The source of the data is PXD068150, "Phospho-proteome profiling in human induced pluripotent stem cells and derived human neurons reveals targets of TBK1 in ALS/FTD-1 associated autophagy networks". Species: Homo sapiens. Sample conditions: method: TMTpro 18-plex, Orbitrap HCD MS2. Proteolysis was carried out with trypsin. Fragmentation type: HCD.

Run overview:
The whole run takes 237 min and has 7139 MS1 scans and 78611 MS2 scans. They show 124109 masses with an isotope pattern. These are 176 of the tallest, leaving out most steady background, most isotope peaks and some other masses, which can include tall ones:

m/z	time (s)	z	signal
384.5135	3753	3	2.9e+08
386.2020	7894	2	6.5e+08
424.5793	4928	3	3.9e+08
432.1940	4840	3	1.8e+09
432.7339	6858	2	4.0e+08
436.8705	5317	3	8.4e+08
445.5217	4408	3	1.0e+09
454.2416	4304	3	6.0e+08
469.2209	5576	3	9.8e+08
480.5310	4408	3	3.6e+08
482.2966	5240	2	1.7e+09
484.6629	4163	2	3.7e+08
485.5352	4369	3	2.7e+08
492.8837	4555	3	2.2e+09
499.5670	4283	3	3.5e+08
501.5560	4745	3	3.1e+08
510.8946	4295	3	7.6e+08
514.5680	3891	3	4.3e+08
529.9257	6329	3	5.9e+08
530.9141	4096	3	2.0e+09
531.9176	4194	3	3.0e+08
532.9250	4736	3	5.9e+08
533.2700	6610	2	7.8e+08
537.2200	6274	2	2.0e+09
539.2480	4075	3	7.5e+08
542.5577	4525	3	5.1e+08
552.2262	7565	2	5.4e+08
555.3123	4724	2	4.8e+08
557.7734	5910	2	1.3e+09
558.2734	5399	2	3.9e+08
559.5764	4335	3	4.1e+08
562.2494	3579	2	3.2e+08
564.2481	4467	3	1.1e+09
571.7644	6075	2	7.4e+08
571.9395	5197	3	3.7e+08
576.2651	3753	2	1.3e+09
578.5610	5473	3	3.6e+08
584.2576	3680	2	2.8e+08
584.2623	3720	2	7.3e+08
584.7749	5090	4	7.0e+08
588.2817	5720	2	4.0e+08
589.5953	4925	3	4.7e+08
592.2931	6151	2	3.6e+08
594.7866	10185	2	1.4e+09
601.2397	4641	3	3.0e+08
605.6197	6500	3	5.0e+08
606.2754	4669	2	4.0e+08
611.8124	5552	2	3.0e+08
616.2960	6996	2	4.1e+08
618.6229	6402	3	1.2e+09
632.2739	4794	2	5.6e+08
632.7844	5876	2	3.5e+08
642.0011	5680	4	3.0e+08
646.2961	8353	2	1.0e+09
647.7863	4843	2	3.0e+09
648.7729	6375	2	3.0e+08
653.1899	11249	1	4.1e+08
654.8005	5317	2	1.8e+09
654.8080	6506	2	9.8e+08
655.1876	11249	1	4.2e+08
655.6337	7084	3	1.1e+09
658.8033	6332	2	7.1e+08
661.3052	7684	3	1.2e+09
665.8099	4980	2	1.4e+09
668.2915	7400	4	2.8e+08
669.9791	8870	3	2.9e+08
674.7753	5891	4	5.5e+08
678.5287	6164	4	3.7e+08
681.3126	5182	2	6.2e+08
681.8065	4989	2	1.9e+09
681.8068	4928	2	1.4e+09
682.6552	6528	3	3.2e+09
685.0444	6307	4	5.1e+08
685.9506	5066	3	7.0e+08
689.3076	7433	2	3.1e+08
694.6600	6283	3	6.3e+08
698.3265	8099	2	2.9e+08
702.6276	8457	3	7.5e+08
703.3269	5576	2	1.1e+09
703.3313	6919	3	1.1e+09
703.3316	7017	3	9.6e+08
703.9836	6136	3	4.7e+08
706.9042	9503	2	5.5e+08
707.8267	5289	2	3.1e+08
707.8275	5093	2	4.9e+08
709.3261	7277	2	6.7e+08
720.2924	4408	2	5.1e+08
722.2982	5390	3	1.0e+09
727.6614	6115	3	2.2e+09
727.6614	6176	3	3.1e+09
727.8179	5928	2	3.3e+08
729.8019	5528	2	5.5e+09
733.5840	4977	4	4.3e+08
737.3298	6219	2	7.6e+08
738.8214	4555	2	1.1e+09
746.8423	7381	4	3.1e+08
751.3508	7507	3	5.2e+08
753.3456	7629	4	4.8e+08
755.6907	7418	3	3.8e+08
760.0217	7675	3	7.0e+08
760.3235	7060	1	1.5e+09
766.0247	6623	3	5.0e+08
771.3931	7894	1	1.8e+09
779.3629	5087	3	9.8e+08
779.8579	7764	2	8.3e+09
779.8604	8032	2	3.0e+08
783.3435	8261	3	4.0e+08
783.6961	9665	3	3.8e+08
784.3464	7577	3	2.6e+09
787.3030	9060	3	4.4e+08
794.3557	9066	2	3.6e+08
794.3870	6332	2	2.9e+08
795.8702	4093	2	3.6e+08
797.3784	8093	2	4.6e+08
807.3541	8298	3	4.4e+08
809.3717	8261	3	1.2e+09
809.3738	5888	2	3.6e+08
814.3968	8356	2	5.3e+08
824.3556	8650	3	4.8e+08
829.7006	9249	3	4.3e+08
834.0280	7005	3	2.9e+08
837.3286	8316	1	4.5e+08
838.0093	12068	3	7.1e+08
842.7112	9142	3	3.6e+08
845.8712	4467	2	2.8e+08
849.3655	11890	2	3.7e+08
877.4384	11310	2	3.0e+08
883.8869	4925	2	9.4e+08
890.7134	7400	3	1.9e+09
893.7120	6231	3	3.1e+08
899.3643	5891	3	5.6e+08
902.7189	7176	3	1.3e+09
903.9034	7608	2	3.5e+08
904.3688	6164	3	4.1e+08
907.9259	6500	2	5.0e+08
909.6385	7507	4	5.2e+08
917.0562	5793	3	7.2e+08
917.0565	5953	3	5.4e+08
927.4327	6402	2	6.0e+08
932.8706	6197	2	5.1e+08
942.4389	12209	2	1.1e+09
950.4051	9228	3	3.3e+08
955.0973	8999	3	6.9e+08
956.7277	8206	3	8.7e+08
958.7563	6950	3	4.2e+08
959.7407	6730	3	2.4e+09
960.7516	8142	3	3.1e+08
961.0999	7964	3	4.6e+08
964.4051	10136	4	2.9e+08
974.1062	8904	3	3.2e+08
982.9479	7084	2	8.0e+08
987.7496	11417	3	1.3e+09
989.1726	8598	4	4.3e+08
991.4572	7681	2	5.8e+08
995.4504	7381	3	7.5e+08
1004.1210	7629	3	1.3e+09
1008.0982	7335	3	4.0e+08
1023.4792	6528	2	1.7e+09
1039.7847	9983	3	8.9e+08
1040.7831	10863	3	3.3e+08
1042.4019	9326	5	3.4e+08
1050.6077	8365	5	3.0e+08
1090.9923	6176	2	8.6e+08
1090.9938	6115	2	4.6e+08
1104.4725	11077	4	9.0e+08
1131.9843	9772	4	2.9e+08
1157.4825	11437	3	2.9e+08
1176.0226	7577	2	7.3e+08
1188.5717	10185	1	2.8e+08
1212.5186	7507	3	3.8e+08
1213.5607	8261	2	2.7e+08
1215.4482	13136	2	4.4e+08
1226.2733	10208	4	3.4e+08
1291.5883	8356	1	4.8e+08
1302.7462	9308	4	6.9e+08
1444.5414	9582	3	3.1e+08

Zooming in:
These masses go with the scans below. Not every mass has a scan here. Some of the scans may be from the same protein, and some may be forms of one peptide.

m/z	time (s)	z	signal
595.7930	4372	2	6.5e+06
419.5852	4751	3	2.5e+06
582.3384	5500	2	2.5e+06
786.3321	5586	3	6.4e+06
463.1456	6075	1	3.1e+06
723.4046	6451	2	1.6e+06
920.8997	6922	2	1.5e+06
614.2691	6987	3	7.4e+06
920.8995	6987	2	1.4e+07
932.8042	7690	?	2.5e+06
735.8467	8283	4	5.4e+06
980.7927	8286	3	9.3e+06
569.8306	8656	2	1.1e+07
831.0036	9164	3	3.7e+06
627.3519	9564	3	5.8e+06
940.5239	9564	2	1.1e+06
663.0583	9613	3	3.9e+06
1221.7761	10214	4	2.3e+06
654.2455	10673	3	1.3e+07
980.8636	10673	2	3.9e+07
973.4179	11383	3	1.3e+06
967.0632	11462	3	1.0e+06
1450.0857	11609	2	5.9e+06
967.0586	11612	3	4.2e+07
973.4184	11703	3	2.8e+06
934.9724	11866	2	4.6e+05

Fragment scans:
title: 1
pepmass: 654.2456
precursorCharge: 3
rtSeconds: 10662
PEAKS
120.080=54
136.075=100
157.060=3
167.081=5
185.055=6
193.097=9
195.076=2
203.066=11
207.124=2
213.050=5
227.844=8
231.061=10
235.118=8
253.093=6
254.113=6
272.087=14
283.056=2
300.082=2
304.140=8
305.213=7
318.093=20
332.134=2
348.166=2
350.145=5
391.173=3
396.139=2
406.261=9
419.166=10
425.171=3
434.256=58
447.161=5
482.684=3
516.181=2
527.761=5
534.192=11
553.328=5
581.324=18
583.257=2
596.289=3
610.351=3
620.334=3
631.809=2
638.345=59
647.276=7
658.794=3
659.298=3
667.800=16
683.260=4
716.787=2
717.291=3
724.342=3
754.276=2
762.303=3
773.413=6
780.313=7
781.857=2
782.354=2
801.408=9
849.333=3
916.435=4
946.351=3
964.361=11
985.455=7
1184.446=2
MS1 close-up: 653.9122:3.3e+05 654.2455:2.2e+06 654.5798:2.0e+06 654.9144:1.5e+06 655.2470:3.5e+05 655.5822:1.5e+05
First choice: [+304.2071]-EFGYDS[+79.9663]PHDLDS[+79.9663]D, probability 0.99
Ion assignments: {"434.256": "b1 +[+304.2071]-E", "581.324": "b2 +F", "638.345": "b3 +G", "801.408": "b4 +Y", "916.435": "b5 +D", "716.787": "b9++", "203.066": "y2-H3PO4", "318.093": "y3-H3PO4", "683.260": "y6-H3PO4", "780.313": "y7-H3PO4", "620.334": "b3-H2O", "985.455": "b6-H3PO4", "667.800": "b9-H3PO4++", "724.342": "b10-H3PO4++", "781.857": "b11-H3PO4++", "406.261": "a1", "553.328": "a2", "610.351": "a3", "773.413": "a4", "207.124": "int. PH-CO", "235.118": "int. PH", "253.093": "int. HD", "350.145": "int. PHD", "120.080": "imm F", "136.075": "imm Y", "305.213": "cleaved tag", "717.291": "b9++ 13C", "782.354": "b11-H3PO4++ 13C"}

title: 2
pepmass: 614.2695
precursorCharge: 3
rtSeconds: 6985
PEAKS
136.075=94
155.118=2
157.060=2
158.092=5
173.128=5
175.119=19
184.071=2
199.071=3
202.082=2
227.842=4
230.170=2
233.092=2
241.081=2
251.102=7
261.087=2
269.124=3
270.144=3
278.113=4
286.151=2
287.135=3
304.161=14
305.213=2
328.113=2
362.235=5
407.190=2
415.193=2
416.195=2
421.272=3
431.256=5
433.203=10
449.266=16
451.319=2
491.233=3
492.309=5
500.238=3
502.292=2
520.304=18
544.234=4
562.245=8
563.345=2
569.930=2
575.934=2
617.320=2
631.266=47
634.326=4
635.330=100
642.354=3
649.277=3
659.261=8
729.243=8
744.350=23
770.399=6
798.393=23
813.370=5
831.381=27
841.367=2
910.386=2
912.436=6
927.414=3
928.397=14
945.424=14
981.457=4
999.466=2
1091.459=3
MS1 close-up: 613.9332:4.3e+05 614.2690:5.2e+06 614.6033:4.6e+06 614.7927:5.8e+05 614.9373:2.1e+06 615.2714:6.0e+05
First choice: [+304.2071]-GSADYNSLS[+79.9663]EEER, probability 0.99
Ion assignments: {"175.119": "y1 +R", "304.161": "y2 +E", "433.203": "y3 +E", "562.245": "y4 +E", "729.243": "y5 +S[+79.9663]", "362.235": "b1 +[+304.2071]-G", "449.266": "b2 +S", "520.304": "b3 +A", "635.330": "b4 +D", "798.393": "b5 +Y", "912.436": "b6 +N", "999.466": "b7 +S", "158.092": "y1-NH3", "286.151": "y2-H2O", "287.135": "y2-NH3", "415.193": "y3-H2O", "544.234": "y4-H2O", "631.266": "y5-H3PO4", "744.350": "y6-H3PO4", "831.381": "y7-H3PO4", "416.195": "y7-H3PO4++", "945.424": "y8-H3PO4", "431.256": "b2-H2O", "502.292": "b3-H2O", "617.320": "b4-H2O", "981.457": "b7-H2O", "421.272": "a2", "492.309": "a3", "770.399": "a5", "184.071": "int. NS-H2O", "202.082": "int. NS", "278.113": "int. YN", "136.075": "imm Y", "305.213": "cleaved tag"}

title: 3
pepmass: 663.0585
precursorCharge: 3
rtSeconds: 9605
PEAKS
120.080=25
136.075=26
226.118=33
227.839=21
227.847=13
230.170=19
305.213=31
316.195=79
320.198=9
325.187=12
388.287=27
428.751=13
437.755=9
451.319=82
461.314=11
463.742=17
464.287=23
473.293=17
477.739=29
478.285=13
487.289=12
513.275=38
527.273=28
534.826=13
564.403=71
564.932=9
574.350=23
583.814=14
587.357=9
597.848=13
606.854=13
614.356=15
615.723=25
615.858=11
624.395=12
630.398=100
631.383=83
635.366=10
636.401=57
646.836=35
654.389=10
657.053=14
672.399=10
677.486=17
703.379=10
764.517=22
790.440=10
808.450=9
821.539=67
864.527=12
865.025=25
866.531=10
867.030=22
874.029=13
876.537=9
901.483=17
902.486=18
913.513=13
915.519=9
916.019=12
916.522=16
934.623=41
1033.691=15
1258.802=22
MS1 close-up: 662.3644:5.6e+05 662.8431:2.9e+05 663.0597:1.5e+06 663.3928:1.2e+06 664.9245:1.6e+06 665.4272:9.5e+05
First choice: [+304.2071]-RTS[+79.9663]PQVLGSILK[+304.2071], probability 0.95
Ion assignments: {"451.319": "y1 +K[+304.2071]", "564.403": "y2 +L", "677.486": "y3 +I", "764.517": "y4 +S", "821.539": "y5 +G", "934.623": "y6 +L", "1033.691": "y7 +V", "1258.802": "y9 +PQ", "461.314": "b1 +[+304.2071]-R", "477.739": "b5++", "527.273": "b6++ +V", "583.814": "b7++ +L", "631.383": "b3-H3PO4", "316.195": "b3-H3PO4++", "428.751": "b5-H3PO4++", "478.285": "b6-H3PO4++", "534.826": "b7-H3PO4++", "606.854": "b9-H3PO4++", "646.836": "b9-H2O++", "703.379": "b10-H2O++", "630.398": "precursor-H3PO4+++", "657.053": "precursor-H2O+++", "226.118": "int. PQ", "325.187": "int. PQV", "305.213": "cleaved tag"}

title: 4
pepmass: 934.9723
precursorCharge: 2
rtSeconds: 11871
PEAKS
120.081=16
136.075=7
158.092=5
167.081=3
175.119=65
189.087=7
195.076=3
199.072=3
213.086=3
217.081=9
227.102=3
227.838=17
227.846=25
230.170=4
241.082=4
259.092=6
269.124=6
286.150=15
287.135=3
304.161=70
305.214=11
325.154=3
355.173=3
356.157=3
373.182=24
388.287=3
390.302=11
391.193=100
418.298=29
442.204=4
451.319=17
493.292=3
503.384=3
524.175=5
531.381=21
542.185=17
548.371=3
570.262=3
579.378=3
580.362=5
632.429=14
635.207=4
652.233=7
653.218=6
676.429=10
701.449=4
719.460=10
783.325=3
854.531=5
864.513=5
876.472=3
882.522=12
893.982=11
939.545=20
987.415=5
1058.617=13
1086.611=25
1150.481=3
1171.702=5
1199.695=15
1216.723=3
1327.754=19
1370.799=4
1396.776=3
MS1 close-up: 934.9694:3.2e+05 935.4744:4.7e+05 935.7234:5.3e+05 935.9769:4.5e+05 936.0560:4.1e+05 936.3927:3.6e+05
First choice: [+304.2071]-LLTSYGFIQC[+47.9847]SER, probability 0.90
Ion assignments: {"175.119": "y1 +R", "304.161": "y2 +E", "391.193": "y3 +S", "542.185": "y4 +C[+47.9847]", "783.325": "y6 +IQ", "987.415": "y8 +GF", "1150.481": "y9 +Y", "418.298": "b1 +[+304.2071]-L", "531.381": "b2 +L", "632.429": "b3 +T", "719.460": "b4 +S", "882.522": "b5 +Y", "939.545": "b6 +G", "1086.611": "b7 +F", "1199.695": "b8 +I", "1327.754": "b9 +Q", "158.092": "y1-NH3", "286.150": "y2-H2O", "287.135": "y2-NH3", "373.182": "y3-H2O", "524.175": "y4-H2O", "652.233": "y5-H2O", "653.218": "y5-NH3", "701.449": "b4-H2O", "864.513": "b5-H2O", "390.302": "a1", "503.384": "a2", "854.531": "a5", "1058.617": "a7", "1171.702": "a8", "189.087": "int. TS", "199.072": "int. SE-H2O", "217.081": "int. SE", "120.081": "imm F", "136.075": "imm Y", "305.214": "cleaved tag"}

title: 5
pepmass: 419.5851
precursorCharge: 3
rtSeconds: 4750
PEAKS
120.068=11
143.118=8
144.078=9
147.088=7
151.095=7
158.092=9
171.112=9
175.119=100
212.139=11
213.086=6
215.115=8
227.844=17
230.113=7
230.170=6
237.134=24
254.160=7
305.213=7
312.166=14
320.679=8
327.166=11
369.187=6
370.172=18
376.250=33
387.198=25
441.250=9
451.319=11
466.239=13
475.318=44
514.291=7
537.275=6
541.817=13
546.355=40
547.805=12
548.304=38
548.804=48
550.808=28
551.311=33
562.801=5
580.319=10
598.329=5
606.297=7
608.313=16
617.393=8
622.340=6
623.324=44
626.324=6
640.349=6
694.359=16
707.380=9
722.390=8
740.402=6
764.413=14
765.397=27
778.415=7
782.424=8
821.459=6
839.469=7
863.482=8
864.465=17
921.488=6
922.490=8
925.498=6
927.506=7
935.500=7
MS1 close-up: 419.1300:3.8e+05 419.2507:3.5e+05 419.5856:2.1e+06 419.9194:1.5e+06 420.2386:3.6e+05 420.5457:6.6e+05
First choice: [+304.2071]-AVAAPRPDR, probability 0.99
Ion assignments: {"175.119": "y1 +R", "387.198": "y3 +PD", "640.349": "y5 +PR", "320.679": "y5++", "782.424": "y7 +AA", "441.250": "y8++ +V", "376.250": "b1 +[+304.2071]-A", "475.318": "b2 +V", "546.355": "b3 +A", "617.393": "b4 +A", "541.817": "b8++", "158.092": "y1-NH3", "369.187": "y3-H2O", "370.172": "y3-NH3", "622.340": "y5-H2O", "623.324": "y5-NH3", "312.166": "y5-NH3++", "694.359": "y6-NH3", "764.413": "y7-H2O", "765.397": "y7-NH3", "863.482": "y8-H2O", "864.465": "y8-NH3", "143.118": "int. VA-CO", "171.112": "int. VA", "213.086": "int. PD", "254.160": "int. PR", "466.239": "int. PRPD", "305.213": "cleaved tag"}

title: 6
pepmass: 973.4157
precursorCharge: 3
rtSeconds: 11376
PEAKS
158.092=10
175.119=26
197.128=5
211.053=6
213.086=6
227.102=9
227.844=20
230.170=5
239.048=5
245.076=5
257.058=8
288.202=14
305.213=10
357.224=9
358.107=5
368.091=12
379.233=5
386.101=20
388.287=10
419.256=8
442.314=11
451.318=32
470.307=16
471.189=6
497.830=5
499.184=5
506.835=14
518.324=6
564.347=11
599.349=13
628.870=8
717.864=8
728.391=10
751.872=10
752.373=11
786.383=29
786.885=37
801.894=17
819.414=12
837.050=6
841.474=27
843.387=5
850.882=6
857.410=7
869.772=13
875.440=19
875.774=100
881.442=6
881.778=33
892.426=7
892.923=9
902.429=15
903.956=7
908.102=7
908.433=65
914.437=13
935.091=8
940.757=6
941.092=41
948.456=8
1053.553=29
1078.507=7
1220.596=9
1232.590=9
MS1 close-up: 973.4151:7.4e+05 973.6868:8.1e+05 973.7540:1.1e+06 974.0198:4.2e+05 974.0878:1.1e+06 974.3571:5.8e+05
First choice: [+304.2071]-NVGEDELS[+79.9663]RESS[+79.9663]PDIEEIS[+79.9663]LR, probability 0.45 or [+304.2071]-NVGEDELSRES[+79.9663]S[+79.9663]PDIEEIS[+79.9663]LR, probability 0.45
Ion assignments, taking the likeliest candidate: {"175.119": "y1 +R", "288.202": "y2 +L", "419.256": "b1 +[+304.2071]-N", "518.324": "b2 +V", "819.414": "b5 +GED", "948.456": "b6 +E", "158.092": "y1-NH3", "357.224": "y3-H3PO4", "470.307": "y4-H3PO4", "599.349": "y5-H3PO4", "728.391": "y6-H3PO4", "841.474": "y7-H3PO4", "1053.553": "y9-H3PO4", "751.872": "b11-H3PO4++", "940.757": "precursor-H3PO4+++", "305.213": "cleaved tag", "752.373": "b11-H3PO4++ 13C"}

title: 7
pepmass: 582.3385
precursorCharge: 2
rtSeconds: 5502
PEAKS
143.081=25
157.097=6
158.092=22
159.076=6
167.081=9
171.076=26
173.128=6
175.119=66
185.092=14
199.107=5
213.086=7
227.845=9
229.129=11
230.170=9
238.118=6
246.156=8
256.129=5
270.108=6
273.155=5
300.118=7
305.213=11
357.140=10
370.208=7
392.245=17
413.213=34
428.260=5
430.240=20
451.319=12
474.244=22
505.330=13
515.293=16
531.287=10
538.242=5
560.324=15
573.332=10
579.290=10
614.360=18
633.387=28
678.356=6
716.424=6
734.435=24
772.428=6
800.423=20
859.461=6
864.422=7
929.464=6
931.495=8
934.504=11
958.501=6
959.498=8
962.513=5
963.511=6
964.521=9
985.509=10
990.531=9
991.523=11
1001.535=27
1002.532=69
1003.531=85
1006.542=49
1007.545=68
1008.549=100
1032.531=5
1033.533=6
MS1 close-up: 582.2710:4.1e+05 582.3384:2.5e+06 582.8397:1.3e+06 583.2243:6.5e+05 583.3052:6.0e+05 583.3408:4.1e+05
First choice: [+304.2071]-SLQTPSAR, probability 0.99
Ion assignments: {"175.119": "y1 +R", "246.156": "y2 +A", "430.240": "y4 +PS", "531.287": "y5 +T", "772.428": "y7 +LQ", "392.245": "b1 +[+304.2071]-S", "505.330": "b2 +L", "633.387": "b3 +Q", "734.435": "b4 +T", "158.092": "y1-NH3", "229.129": "y2-NH3", "413.213": "y4-NH3", "716.424": "b4-H2O", "573.332": "precursor-H2O++", "238.118": "int. PSA-H2O", "256.129": "int. PSA", "305.213": "cleaved tag"}

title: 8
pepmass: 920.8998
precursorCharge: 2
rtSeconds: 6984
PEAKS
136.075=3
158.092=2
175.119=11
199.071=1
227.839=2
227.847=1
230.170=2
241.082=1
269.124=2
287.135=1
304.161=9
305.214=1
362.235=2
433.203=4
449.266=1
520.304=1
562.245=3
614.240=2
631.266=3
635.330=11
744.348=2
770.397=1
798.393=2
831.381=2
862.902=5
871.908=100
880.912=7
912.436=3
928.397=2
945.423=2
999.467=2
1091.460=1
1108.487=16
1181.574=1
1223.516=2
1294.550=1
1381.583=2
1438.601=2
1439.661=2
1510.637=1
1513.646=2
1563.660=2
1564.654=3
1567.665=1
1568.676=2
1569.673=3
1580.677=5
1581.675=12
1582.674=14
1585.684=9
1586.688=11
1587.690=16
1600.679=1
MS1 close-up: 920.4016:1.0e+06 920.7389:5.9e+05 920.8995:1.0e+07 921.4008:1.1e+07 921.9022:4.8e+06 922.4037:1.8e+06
The same neutral mass as scan 2, at another charge and at about the same time. Recurring here: that scan's b4, b5, b6, b7, y1, y2, y3 and y4.
First choice: [+304.2071]-GSADYNSLS[+79.9663]EEER, probability 0.99
Ion assignments: {"175.119": "y1 +R", "304.161": "y2 +E", "433.203": "y3 +E", "562.245": "y4 +E", "362.235": "b1 +[+304.2071]-G", "449.266": "b2 +S", "520.304": "b3 +A", "635.330": "b4 +D", "798.393": "b5 +Y", "912.436": "b6 +N", "999.467": "b7 +S", "158.092": "y1-NH3", "287.135": "y2-NH3", "631.266": "y5-H3PO4", "744.348": "y6-H3PO4", "831.381": "y7-H3PO4", "945.423": "y8-H3PO4", "1108.487": "y9-H3PO4", "1223.516": "y10-H3PO4", "1294.550": "y11-H3PO4", "1381.583": "y12-H3PO4", "1181.574": "b9-H3PO4", "1439.661": "b11-H3PO4", "770.397": "a5", "871.908": "precursor-H3PO4++", "136.075": "imm Y", "305.214": "cleaved tag"}

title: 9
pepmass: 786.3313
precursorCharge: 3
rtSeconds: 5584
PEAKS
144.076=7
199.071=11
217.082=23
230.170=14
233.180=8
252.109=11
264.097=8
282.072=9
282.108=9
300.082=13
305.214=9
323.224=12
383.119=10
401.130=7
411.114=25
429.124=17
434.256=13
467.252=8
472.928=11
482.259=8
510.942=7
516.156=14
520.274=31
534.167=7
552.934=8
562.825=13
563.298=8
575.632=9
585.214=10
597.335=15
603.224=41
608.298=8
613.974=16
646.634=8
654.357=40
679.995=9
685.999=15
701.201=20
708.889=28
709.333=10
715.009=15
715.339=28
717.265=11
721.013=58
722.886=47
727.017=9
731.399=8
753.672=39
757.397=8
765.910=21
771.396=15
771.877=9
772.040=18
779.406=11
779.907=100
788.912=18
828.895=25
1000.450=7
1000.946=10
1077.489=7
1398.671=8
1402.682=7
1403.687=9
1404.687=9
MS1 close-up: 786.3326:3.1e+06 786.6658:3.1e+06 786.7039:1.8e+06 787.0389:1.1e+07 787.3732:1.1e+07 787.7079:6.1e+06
First choice: [+304.2071]-EEK[+304.2071]ES[+79.9663]NHNPSDS[+79.9663]ES, probability 0.65 or [+304.2071]-EEK[+304.2071]ES[+79.9663]NHNPS[+79.9663]DSES, probability 0.30
Ion assignments, taking the likeliest candidate: {"701.201": "y6", "434.256": "b1 +[+304.2071]-E", "563.298": "b2 +E", "562.825": "b4++ +K[+304.2071]E", "771.877": "b7++ +S[+79.9663]NH", "828.895": "b8++ +N", "217.082": "y2-H2O", "603.224": "y6-H3PO4", "717.265": "y7-H3PO4", "597.335": "b5-H3PO4++", "654.357": "b6-H3PO4++", "722.886": "b7-H3PO4++", "779.907": "b8-H3PO4++", "1077.489": "b13-H3PO4++", "753.672": "precursor-H3PO4+++", "305.214": "cleaved tag"}

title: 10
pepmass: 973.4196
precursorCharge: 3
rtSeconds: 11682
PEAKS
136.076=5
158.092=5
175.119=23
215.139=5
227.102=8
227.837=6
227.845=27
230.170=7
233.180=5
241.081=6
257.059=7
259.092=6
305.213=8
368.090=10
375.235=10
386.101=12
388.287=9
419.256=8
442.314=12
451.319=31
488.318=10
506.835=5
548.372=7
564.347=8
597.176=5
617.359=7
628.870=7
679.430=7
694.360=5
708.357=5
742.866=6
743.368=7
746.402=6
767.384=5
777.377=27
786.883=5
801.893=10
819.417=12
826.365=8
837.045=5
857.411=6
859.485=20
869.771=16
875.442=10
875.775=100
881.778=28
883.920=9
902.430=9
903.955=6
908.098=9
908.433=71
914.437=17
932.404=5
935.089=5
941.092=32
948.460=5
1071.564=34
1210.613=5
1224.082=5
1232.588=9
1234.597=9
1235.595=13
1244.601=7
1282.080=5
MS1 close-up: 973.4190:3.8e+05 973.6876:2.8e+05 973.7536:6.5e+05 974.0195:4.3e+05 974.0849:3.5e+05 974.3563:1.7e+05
First choice: [+304.2071]-NVGEDELS[+79.9663]RES[+79.9663]S[+79.9663]PDIEEISLR, probability 0.90
Ion assignments: {"175.119": "y1 +R", "375.235": "y3 +SL", "488.318": "y4 +I", "617.359": "y5 +E", "746.402": "y6 +E", "859.485": "y7 +I", "1071.564": "y9 +PD", "419.256": "b1 +[+304.2071]-N", "819.417": "b5", "948.460": "b6 +E", "158.092": "y1-NH3", "708.357": "b10-H3PO4++", "305.213": "cleaved tag"}

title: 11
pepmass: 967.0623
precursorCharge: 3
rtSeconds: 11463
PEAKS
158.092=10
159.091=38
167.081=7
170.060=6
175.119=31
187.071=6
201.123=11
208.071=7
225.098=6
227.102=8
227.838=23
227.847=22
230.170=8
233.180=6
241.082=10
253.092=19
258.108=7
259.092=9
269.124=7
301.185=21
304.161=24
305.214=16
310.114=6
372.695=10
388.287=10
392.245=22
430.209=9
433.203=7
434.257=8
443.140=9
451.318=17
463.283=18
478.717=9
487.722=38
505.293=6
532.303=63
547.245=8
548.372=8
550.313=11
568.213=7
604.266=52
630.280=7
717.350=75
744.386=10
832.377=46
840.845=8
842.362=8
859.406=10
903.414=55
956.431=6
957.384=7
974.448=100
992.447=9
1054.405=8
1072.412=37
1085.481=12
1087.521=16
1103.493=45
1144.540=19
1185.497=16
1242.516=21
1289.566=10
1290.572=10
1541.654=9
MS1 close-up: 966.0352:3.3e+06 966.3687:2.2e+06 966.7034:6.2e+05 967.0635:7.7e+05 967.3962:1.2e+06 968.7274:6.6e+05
First choice: [+304.2071]-SAS[+79.9663]PDDDLGSS[+79.9663]NWEAADLGNEER, probability 0.70 or [+304.2071]-SAS[+79.9663]PDDDLGS[+79.9663]SNWEAADLGNEER, probability 0.25
Ion assignments, taking the likeliest candidate: {"175.119": "y1 +R", "304.161": "y2 +E", "433.203": "y3 +E", "547.245": "y4 +N", "604.266": "y5 +G", "717.350": "y6 +L", "832.377": "y7 +D", "903.414": "y8 +A", "974.448": "y9 +A", "1103.493": "y10 +E", "1289.566": "y11 +W", "392.245": "b1 +[+304.2071]-S", "463.283": "b2 +A", "630.280": "b3 +S[+79.9663]", "842.362": "b5 +PD", "957.384": "b6 +D", "1072.412": "b7 +D", "1185.497": "b8 +L", "1242.516": "b9 +G", "158.092": "y1-NH3", "1085.481": "y10-H2O", "532.303": "b3-H3PO4", "744.386": "b5-H3PO4", "859.406": "b6-H3PO4", "1054.405": "b7-H2O", "1087.521": "b8-H3PO4", "1144.540": "b9-H3PO4", "187.071": "int. AD", "241.082": "int. EE-H2O", "258.108": "int. AAD", "259.092": "int. EE", "443.140": "int. PDDD", "159.091": "imm W", "305.214": "cleaved tag", "1290.572": "y11 13C"}

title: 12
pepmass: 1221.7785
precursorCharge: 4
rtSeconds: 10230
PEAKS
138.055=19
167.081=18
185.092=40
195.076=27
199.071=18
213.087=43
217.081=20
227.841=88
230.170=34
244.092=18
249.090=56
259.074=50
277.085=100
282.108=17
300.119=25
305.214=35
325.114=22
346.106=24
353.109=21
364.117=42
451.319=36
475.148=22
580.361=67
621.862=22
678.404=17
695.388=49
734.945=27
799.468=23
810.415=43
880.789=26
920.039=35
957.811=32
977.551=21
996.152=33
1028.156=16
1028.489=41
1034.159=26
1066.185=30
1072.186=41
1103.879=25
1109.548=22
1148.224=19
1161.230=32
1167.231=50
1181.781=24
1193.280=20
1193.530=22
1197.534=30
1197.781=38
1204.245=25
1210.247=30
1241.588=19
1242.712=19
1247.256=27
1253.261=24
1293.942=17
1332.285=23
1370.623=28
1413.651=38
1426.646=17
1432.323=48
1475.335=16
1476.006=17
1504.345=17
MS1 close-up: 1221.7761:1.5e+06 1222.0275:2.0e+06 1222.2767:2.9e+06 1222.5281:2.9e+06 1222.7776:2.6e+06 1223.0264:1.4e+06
First choice: no peptide assigned

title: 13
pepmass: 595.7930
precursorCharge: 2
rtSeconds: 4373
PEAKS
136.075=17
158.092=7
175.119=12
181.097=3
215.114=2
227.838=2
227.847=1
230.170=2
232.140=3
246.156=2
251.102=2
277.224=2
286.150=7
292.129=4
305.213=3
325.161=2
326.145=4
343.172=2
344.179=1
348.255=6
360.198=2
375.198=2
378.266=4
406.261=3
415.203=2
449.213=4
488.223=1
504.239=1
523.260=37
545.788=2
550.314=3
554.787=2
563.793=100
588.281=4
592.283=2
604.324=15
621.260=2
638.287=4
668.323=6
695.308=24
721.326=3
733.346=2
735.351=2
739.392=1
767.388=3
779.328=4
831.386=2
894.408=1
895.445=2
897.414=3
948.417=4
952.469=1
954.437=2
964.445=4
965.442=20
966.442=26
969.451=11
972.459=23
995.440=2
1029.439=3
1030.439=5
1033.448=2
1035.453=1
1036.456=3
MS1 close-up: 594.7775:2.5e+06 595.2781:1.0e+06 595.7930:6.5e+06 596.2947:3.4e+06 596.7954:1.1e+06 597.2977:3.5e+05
First choice: [+304.2071]-TM[+15.9949]DYQGR, probability 0.99
Ion assignments: {"175.119": "y1 +R", "232.140": "y2 +G", "360.198": "y3 +Q", "523.260": "y4 +Y", "638.287": "y5 +D", "406.261": "b1 +[+304.2071]-T", "668.323": "b3 +M[+15.9949]D", "831.386": "b4 +Y", "158.092": "y1-NH3", "215.114": "y2-NH3", "343.172": "y3-NH3", "621.260": "y5-NH3", "721.326": "y6-CH4SO", "604.324": "b3-CH4SO", "767.388": "b4-CH4SO", "895.445": "b5-CH4SO", "952.469": "b6-CH4SO", "378.266": "a1", "563.793": "precursor-CH4SO++", "136.075": "imm Y", "305.213": "cleaved tag"}

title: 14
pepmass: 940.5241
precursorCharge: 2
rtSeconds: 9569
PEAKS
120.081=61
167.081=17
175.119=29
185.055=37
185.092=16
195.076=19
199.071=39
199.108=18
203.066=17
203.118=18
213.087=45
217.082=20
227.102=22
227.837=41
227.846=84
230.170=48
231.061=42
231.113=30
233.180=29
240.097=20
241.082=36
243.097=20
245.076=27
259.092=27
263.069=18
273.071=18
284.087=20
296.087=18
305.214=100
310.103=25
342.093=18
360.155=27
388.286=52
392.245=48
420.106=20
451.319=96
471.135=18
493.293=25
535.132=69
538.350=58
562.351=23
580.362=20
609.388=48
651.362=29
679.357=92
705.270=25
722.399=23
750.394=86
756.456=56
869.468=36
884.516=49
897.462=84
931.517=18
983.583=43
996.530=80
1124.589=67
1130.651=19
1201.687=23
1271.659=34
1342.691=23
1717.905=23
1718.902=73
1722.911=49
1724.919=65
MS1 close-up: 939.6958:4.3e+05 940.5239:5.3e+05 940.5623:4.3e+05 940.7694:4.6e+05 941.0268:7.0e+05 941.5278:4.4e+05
First choice: [+304.2071]-STGEAFVQFASK[+304.2071], probability 0.99
Ion assignments: {"451.319": "y1 +K[+304.2071]", "538.350": "y2 +S", "609.388": "y3 +A", "756.456": "y4 +F", "884.516": "y5 +Q", "983.583": "y6 +V", "1130.651": "y7 +F", "1201.687": "y8 +A", "392.245": "b1 +[+304.2071]-S", "493.293": "b2 +T", "679.357": "b4 +GE", "750.394": "b5 +A", "897.462": "b6 +F", "996.530": "b7 +V", "1124.589": "b8 +Q", "1271.659": "b9 +F", "1342.691": "b10 +A", "651.362": "a4", "722.399": "a5", "869.468": "a6", "931.517": "precursor-H2O++", "120.081": "imm F", "305.214": "cleaved tag"}

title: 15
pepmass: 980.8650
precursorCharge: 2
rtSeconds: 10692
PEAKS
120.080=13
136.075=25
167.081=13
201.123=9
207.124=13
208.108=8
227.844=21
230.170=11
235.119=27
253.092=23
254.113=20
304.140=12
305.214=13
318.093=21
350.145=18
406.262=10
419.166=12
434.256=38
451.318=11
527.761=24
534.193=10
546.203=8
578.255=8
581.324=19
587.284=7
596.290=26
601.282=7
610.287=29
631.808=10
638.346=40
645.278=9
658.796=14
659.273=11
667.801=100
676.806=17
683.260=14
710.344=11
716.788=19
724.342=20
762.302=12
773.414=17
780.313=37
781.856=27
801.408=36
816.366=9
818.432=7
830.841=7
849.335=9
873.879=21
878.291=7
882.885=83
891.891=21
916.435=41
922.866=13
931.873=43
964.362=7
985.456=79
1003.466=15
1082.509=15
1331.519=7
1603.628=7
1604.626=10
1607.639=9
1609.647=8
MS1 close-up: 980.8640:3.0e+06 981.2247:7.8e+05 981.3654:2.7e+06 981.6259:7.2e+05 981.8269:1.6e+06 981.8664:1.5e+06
The same neutral mass as scan 1, in a different charge state and at about the same time. The peaks in common include scan 1's b1, b2, b3, b4, b5 and b9++.
First choice: [+304.2071]-EFGYDS[+79.9663]PHDLDS[+79.9663]D, probability 0.99
Ion assignments: {"878.291": "y7", "434.256": "b1 +[+304.2071]-E", "581.324": "b2 +F", "638.346": "b3 +G", "801.408": "b4 +Y", "916.435": "b5 +D", "659.273": "b8++ +S[+79.9663]PH", "716.788": "b9++ +D", "830.841": "b11++ +LD", "318.093": "y3-H3PO4", "546.203": "y5-H3PO4", "683.260": "y6-H3PO4", "780.313": "y7-H3PO4", "985.456": "b6-H3PO4", "1082.509": "b7-H3PO4", "610.287": "b8-H3PO4++", "667.801": "b9-H3PO4++", "724.342": "b10-H3PO4++", "781.856": "b11-H3PO4++", "406.262": "a1", "773.414": "a4", "931.873": "precursor-H3PO4++", "207.124": "int. PH-CO", "235.119": "int. PH", "253.092": "int. HD", "350.145": "int. PHD", "578.255": "int. PHDLD", "120.080": "imm F", "136.075": "imm Y", "305.214": "cleaved tag"}

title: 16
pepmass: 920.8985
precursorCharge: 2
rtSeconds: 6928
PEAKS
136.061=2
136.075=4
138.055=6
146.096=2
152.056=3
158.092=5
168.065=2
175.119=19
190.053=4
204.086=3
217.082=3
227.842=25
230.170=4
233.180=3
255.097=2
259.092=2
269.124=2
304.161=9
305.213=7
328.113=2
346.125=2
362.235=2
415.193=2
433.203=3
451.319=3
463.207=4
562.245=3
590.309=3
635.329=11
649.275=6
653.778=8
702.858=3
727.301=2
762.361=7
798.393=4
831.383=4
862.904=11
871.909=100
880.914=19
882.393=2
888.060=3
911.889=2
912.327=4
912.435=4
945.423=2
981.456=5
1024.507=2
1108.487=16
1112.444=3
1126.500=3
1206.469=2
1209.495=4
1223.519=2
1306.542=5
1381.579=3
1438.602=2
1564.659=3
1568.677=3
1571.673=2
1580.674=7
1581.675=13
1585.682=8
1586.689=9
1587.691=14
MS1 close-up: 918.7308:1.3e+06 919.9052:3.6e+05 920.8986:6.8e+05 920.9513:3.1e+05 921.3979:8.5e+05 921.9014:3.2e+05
The same precursor as scan 8. A modification may sit on another residue here, which would move the fragments between the two sites. The peaks in common include scan 8's b1, b4, b5, b6, y1, y2, y3 and y4.
First choice: [+304.2071]-GSADYNS[+79.9663]LSEEER, probability 0.99
Ion assignments: {"175.119": "y1 +R", "304.161": "y2 +E", "433.203": "y3 +E", "562.245": "y4 +E", "649.275": "y5 +S", "762.361": "y6 +L", "1206.469": "y9 +YNS[+79.9663]", "362.235": "b1 +[+304.2071]-G", "635.329": "b4 +SAD", "798.393": "b5 +Y", "912.435": "b6 +N", "158.092": "y1-NH3", "415.193": "y3-H2O", "831.383": "y7-H3PO4", "912.327": "y7-NH3", "945.423": "y8-H3PO4", "1108.487": "y9-H3PO4", "1223.519": "y10-H3PO4", "1381.579": "y12-H3PO4", "981.456": "b7-H3PO4", "871.909": "precursor-H3PO4++", "911.889": "precursor-H2O++", "217.082": "int. SE", "259.092": "int. EE", "328.113": "int. SEE-H2O", "346.125": "int. SEE", "136.075": "imm Y", "305.213": "cleaved tag"}

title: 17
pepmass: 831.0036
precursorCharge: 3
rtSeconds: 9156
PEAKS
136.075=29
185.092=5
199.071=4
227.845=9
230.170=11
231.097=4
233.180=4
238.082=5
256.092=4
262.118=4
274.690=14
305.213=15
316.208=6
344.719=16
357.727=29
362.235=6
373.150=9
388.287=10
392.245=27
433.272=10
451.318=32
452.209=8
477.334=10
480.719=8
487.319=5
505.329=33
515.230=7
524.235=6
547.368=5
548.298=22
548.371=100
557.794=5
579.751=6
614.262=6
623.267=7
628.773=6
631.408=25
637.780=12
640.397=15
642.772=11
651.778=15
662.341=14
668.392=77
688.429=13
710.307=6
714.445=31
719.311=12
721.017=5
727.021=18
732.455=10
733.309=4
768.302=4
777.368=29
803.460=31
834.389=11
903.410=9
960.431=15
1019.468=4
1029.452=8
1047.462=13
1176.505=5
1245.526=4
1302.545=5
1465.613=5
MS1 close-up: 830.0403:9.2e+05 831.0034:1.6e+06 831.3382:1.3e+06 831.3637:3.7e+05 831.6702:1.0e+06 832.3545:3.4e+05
First choice: [+304.2071]-GADNDGS[+79.9663]GSES[+79.9663]GYTT[+79.9663]PK[+304.2071], probability 0.70 or [+304.2071]-GADNDGS[+79.9663]GSESGY[+79.9663]TT[+79.9663]PK[+304.2071], probability 0.25
Ion assignments, taking the likeliest candidate: {"451.318": "y1 +K[+304.2071]", "548.371": "y2 +P", "274.690": "y2++", "362.235": "b1 +[+304.2071]-G", "433.272": "b2 +A", "548.298": "b3 +D", "662.341": "b4 +N", "777.368": "b5 +D", "834.389": "b6 +G", "631.408": "y3-H3PO4", "316.208": "y3-H3PO4++", "732.455": "y4-H3PO4", "903.410": "b7-H3PO4", "960.431": "b8-H3PO4", "1047.462": "b9-H3PO4", "1176.505": "b10-H3PO4", "136.075": "imm Y", "305.213": "cleaved tag"}

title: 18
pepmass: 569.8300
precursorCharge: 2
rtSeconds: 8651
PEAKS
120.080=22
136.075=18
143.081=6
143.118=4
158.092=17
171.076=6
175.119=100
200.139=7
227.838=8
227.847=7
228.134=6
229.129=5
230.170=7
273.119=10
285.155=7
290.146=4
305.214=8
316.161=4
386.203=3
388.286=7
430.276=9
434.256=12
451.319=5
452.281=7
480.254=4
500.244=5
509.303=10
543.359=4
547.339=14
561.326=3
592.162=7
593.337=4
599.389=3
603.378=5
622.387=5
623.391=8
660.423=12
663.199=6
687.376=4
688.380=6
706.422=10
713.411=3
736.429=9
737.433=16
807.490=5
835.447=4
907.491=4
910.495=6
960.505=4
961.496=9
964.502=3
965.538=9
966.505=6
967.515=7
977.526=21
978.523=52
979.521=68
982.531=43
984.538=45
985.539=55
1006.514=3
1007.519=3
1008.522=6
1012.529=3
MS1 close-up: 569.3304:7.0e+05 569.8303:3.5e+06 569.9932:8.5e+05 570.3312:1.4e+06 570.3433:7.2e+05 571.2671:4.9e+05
First choice: [+304.2071]-FGLNIDR, probability 0.99
Ion assignments: {"175.119": "y1 +R", "290.146": "y2 +D", "687.376": "y6", "452.281": "b1 +[+304.2071]-F", "509.303": "b2 +G", "622.387": "b3 +L", "736.429": "b4 +N", "158.092": "y1-NH3", "273.119": "y2-NH3", "386.203": "y3-NH3", "500.244": "y4-NH3", "285.155": "int. GLN", "120.080": "imm F", "305.214": "cleaved tag"}

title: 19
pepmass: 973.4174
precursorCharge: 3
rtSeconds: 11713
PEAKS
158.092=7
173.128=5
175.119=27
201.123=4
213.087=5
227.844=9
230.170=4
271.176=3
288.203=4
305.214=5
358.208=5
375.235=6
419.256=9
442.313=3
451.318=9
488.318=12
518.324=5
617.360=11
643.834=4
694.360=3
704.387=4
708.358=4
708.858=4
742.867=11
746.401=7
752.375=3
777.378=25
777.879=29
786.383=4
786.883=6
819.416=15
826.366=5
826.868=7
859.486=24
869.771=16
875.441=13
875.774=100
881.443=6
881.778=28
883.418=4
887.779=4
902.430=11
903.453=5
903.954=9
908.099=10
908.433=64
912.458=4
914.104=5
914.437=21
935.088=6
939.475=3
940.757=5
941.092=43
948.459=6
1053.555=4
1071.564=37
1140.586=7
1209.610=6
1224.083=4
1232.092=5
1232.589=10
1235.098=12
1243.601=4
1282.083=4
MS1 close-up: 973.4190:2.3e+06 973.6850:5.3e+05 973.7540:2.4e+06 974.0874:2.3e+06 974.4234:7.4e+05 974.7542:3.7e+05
The same precursor as scan 10. Shared peaks include scan 10's b6, y1, y3, y4, y5, y6, y7 and y9.
First choice: [+304.2071]-NVGEDELS[+79.9663]RES[+79.9663]S[+79.9663]PDIEEISLR, probability 0.95
Ion assignments: {"175.119": "y1 +R", "288.203": "y2 +L", "375.235": "y3 +S", "488.318": "y4 +I", "617.360": "y5 +E", "746.401": "y6 +E", "859.486": "y7 +I", "1071.564": "y9 +PD", "419.256": "b1 +[+304.2071]-N", "518.324": "b2 +V", "704.387": "b4 +GE", "819.416": "b5 +D", "948.459": "b6 +E", "158.092": "y1-NH3", "271.176": "y2-NH3", "358.208": "y3-NH3", "1053.555": "y9-H2O", "1140.586": "y10-H3PO4", "643.834": "b9-H3PO4++", "708.358": "b10-H3PO4++", "940.757": "precursor-H3PO4+++", "305.214": "cleaved tag", "708.858": "b10-H3PO4++ 13C"}

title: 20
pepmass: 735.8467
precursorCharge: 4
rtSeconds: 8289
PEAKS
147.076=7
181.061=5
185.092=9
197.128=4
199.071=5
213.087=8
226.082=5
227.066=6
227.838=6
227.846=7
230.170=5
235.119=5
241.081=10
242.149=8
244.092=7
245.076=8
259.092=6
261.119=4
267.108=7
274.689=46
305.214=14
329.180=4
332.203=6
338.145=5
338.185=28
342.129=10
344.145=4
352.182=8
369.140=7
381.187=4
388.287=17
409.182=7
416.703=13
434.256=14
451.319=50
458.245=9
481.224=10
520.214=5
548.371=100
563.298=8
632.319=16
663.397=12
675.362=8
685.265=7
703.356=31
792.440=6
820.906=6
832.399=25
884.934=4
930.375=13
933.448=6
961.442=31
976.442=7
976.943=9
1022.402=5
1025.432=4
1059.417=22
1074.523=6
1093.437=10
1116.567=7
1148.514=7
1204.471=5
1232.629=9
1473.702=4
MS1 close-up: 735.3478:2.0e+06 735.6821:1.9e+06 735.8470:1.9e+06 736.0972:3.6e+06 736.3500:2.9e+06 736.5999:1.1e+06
First choice: [+304.2071]-EES[+79.9663]AEELQAAEHPDEVEDPK[+304.2071], probability 0.99
Ion assignments: {"451.319": "y1 +K[+304.2071]", "548.371": "y2 +P", "274.689": "y2++", "663.397": "y3 +D", "332.203": "y3++", "792.440": "y4 +E", "1232.629": "y8", "820.906": "y12++", "884.934": "y13++ +Q", "434.256": "b1 +[+304.2071]-E", "563.298": "b2 +E", "930.375": "b5 +S[+79.9663]AE", "1059.417": "b6 +E", "1025.432": "b15++", "632.319": "b3-H3PO4", "703.356": "b4-H3PO4", "832.399": "b5-H3PO4", "961.442": "b6-H3PO4", "1074.523": "b7-H3PO4", "1473.702": "b11-H3PO4", "976.442": "b15-H3PO4++", "185.092": "int. PD-CO", "213.087": "int. PD", "227.066": "int. DE-H2O", "235.119": "int. HP", "241.081": "int. EE-H2O", "242.149": "int. LQ", "245.076": "int. DE", "259.092": "int. EE", "267.108": "int. EH", "338.145": "int. AEH", "342.129": "int. PDE", "344.145": "int. DEV", "409.182": "int. AAEH", "685.265": "int. PDEVED", "305.214": "cleaved tag", "976.943": "b15-H3PO4++ 13C"}

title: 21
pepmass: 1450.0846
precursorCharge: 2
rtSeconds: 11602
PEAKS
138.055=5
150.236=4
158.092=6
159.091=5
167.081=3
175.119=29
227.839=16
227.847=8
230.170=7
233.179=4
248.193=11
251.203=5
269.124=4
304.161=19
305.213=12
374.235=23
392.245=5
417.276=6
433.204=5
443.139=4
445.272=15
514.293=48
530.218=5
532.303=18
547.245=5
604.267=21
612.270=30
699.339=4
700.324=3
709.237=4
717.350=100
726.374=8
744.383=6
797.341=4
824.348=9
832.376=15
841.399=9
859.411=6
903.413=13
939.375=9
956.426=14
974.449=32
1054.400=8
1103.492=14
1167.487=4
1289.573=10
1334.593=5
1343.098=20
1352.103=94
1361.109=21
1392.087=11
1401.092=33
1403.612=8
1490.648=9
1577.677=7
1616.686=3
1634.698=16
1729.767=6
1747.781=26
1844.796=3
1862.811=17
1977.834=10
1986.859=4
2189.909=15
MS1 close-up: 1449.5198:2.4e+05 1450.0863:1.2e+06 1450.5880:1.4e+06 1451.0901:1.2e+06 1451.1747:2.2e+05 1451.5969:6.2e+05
First choice: [+304.2071]-S[+79.9663]AS[+79.9663]PDDDLGSSNWEAADLGNEER, probability 0.99
Ion assignments: {"175.119": "y1 +R", "304.161": "y2 +E", "433.204": "y3 +E", "547.245": "y4 +N", "604.267": "y5 +G", "717.350": "y6 +L", "832.376": "y7 +D", "903.413": "y8 +A", "974.449": "y9 +A", "1103.492": "y10 +E", "1289.573": "y11 +W", "1403.612": "y12 +N", "1490.648": "y13 +S", "1577.677": "y14 +S", "1634.698": "y15 +G", "1747.781": "y16 +L", "1862.811": "y17 +D", "1977.834": "y18 +D", "2189.909": "y20 +PD", "158.092": "y1-NH3", "530.218": "y4-NH3", "699.339": "y6-H2O", "700.324": "y6-NH3", "1616.686": "y15-H2O", "1729.767": "y16-H2O", "1844.796": "y17-H2O", "445.272": "b2-H3PO4", "612.270": "b3-H3PO4", "824.348": "b5-H3PO4", "939.375": "b6-H3PO4", "1054.400": "b7-H3PO4", "1167.487": "b8-H3PO4", "1401.092": "precursor-H3PO4++", "443.139": "int. PDDD", "159.091": "imm W", "305.213": "cleaved tag"}

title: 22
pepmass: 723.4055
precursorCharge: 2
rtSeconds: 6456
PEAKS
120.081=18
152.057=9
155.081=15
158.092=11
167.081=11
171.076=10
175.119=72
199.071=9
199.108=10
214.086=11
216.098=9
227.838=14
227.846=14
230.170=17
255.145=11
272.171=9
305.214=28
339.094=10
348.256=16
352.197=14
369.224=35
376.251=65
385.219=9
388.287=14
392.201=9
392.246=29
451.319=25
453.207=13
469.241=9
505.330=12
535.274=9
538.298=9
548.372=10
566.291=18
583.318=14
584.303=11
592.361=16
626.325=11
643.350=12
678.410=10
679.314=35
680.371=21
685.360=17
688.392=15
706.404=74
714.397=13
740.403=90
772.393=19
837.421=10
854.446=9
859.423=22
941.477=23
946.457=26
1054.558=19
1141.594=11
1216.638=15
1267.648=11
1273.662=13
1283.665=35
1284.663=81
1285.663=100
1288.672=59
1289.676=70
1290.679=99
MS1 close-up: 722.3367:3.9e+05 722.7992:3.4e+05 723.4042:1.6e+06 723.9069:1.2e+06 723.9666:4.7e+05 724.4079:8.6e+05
First choice: [+304.2071]-SISNPPGSNLR, probability 0.99
Ion assignments: {"175.119": "y1 +R", "643.350": "y6", "740.403": "y7 +P", "854.446": "y8 +N", "941.477": "y9 +S", "1054.558": "y10 +I", "392.246": "b1 +[+304.2071]-S", "505.330": "b2 +I", "592.361": "b3 +S", "706.404": "b4 +N", "158.092": "y1-NH3", "385.219": "y3-NH3", "626.325": "y6-NH3", "837.421": "y8-NH3", "688.392": "b4-H2O", "678.410": "a4", "714.397": "precursor-H2O++", "453.207": "int. PPGSN", "469.241": "int. PGSNL", "566.291": "int. PPGSNL", "305.214": "cleaved tag"}

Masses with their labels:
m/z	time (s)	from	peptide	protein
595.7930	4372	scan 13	[+304.2071]-TM[+15.9949]DYQGR	HNRNPH3
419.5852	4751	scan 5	[+304.2071]-AVAAPRPDR	CSDE1
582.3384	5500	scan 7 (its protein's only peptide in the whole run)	[+304.2071]-SLQTPSAR	RIOX1 (rests on one peptide)
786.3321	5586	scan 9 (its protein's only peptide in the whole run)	[+304.2071]-EEK[+304.2071]ES[+79.9663]NHNPSDS[+79.9663]ES (site uncertain)	TMEM154 (rests on one peptide)
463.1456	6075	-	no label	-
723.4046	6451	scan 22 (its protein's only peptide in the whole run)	[+304.2071]-SISNPPGSNLR	WNK1 (rests on one peptide)
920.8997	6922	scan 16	[+304.2071]-GSADYNS[+79.9663]LSEEER	SLC7A6OS
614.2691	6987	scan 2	[+304.2071]-GSADYNSLS[+79.9663]EEER	SLC7A6OS
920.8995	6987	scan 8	[+304.2071]-GSADYNSLS[+79.9663]EEER	SLC7A6OS
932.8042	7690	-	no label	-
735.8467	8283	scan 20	[+304.2071]-EES[+79.9663]AEELQAAEHPDEVEDPK[+304.2071]	SMAP
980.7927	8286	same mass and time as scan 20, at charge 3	[+304.2071]-EES[+79.9663]AEELQAAEHPDEVEDPK[+304.2071]	SMAP
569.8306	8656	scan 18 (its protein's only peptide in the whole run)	[+304.2071]-FGLNIDR	NDUFS5 (rests on one peptide)
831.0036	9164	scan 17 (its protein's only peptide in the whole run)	[+304.2071]-GADNDGS[+79.9663]GSES[+79.9663]GYTT[+79.9663]PK[+304.2071] (site uncertain)	NUFIP2 (rests on one peptide)
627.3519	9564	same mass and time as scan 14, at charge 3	[+304.2071]-STGEAFVQFASK[+304.2071]	HNRNPH3
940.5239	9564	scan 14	[+304.2071]-STGEAFVQFASK[+304.2071]	HNRNPH3
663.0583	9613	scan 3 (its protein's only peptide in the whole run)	[+304.2071]-RTS[+79.9663]PQVLGSILK[+304.2071]	NUFIP2 (rests on one peptide)
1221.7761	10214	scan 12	no label	-
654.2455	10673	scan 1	[+304.2071]-EFGYDS[+79.9663]PHDLDS[+79.9663]D	SLC7A6OS
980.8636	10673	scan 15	[+304.2071]-EFGYDS[+79.9663]PHDLDS[+79.9663]D	SLC7A6OS
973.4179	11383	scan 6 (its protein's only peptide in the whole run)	[+304.2071]-NVGEDELS[+79.9663]RESS[+79.9663]PDIEEIS[+79.9663]LR (site uncertain)	ARMCX4 (rests on one peptide)
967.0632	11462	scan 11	[+304.2071]-SAS[+79.9663]PDDDLGSS[+79.9663]NWEAADLGNEER (site uncertain)	SMAP
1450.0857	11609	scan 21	[+304.2071]-S[+79.9663]AS[+79.9663]PDDDLGSSNWEAADLGNEER	SMAP
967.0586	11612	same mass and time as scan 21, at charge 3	[+304.2071]-S[+79.9663]AS[+79.9663]PDDDLGSSNWEAADLGNEER	SMAP
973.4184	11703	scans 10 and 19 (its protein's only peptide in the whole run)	[+304.2071]-NVGEDELS[+79.9663]RES[+79.9663]S[+79.9663]PDIEEISLR	ARMCX4 (rests on one peptide)
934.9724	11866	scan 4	[+304.2071]-LLTSYGFIQC[+47.9847]SER	CSDE1

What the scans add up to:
- Scans 1, 2, 8, 15 and 16: 2 peptides of Probable RNA polymerase II nuclear localization protein SLC7A6OS (SLC7A6OS, Q96CW6). These scans cover residues 267-279 and 297-309 of its 309 residues.
- Scans 3 and 17: 2 peptides of FMR1-interacting protein NUFIP2 (NUFIP2, Q7Z417). These scans cover residues 206-222 and 570-581 of its 695 residues.
- Scans 4 and 5: 2 peptides of Cold shock domain-containing protein E1 (CSDE1, O75534). These scans cover residues 33-45 and 744-752 of its 798 residues.
- Scans 11, 20 and 21: 2 peptides of Small acidic protein (SMAP, O00193). These scans cover residues 15-37 and 145-164 of its 183 residues.
- Scans 13 and 14: 2 peptides of Heterogeneous nuclear ribonucleoprotein H3 (HNRNPH3, P31942). These scans cover residues 49-67 of its 346 residues.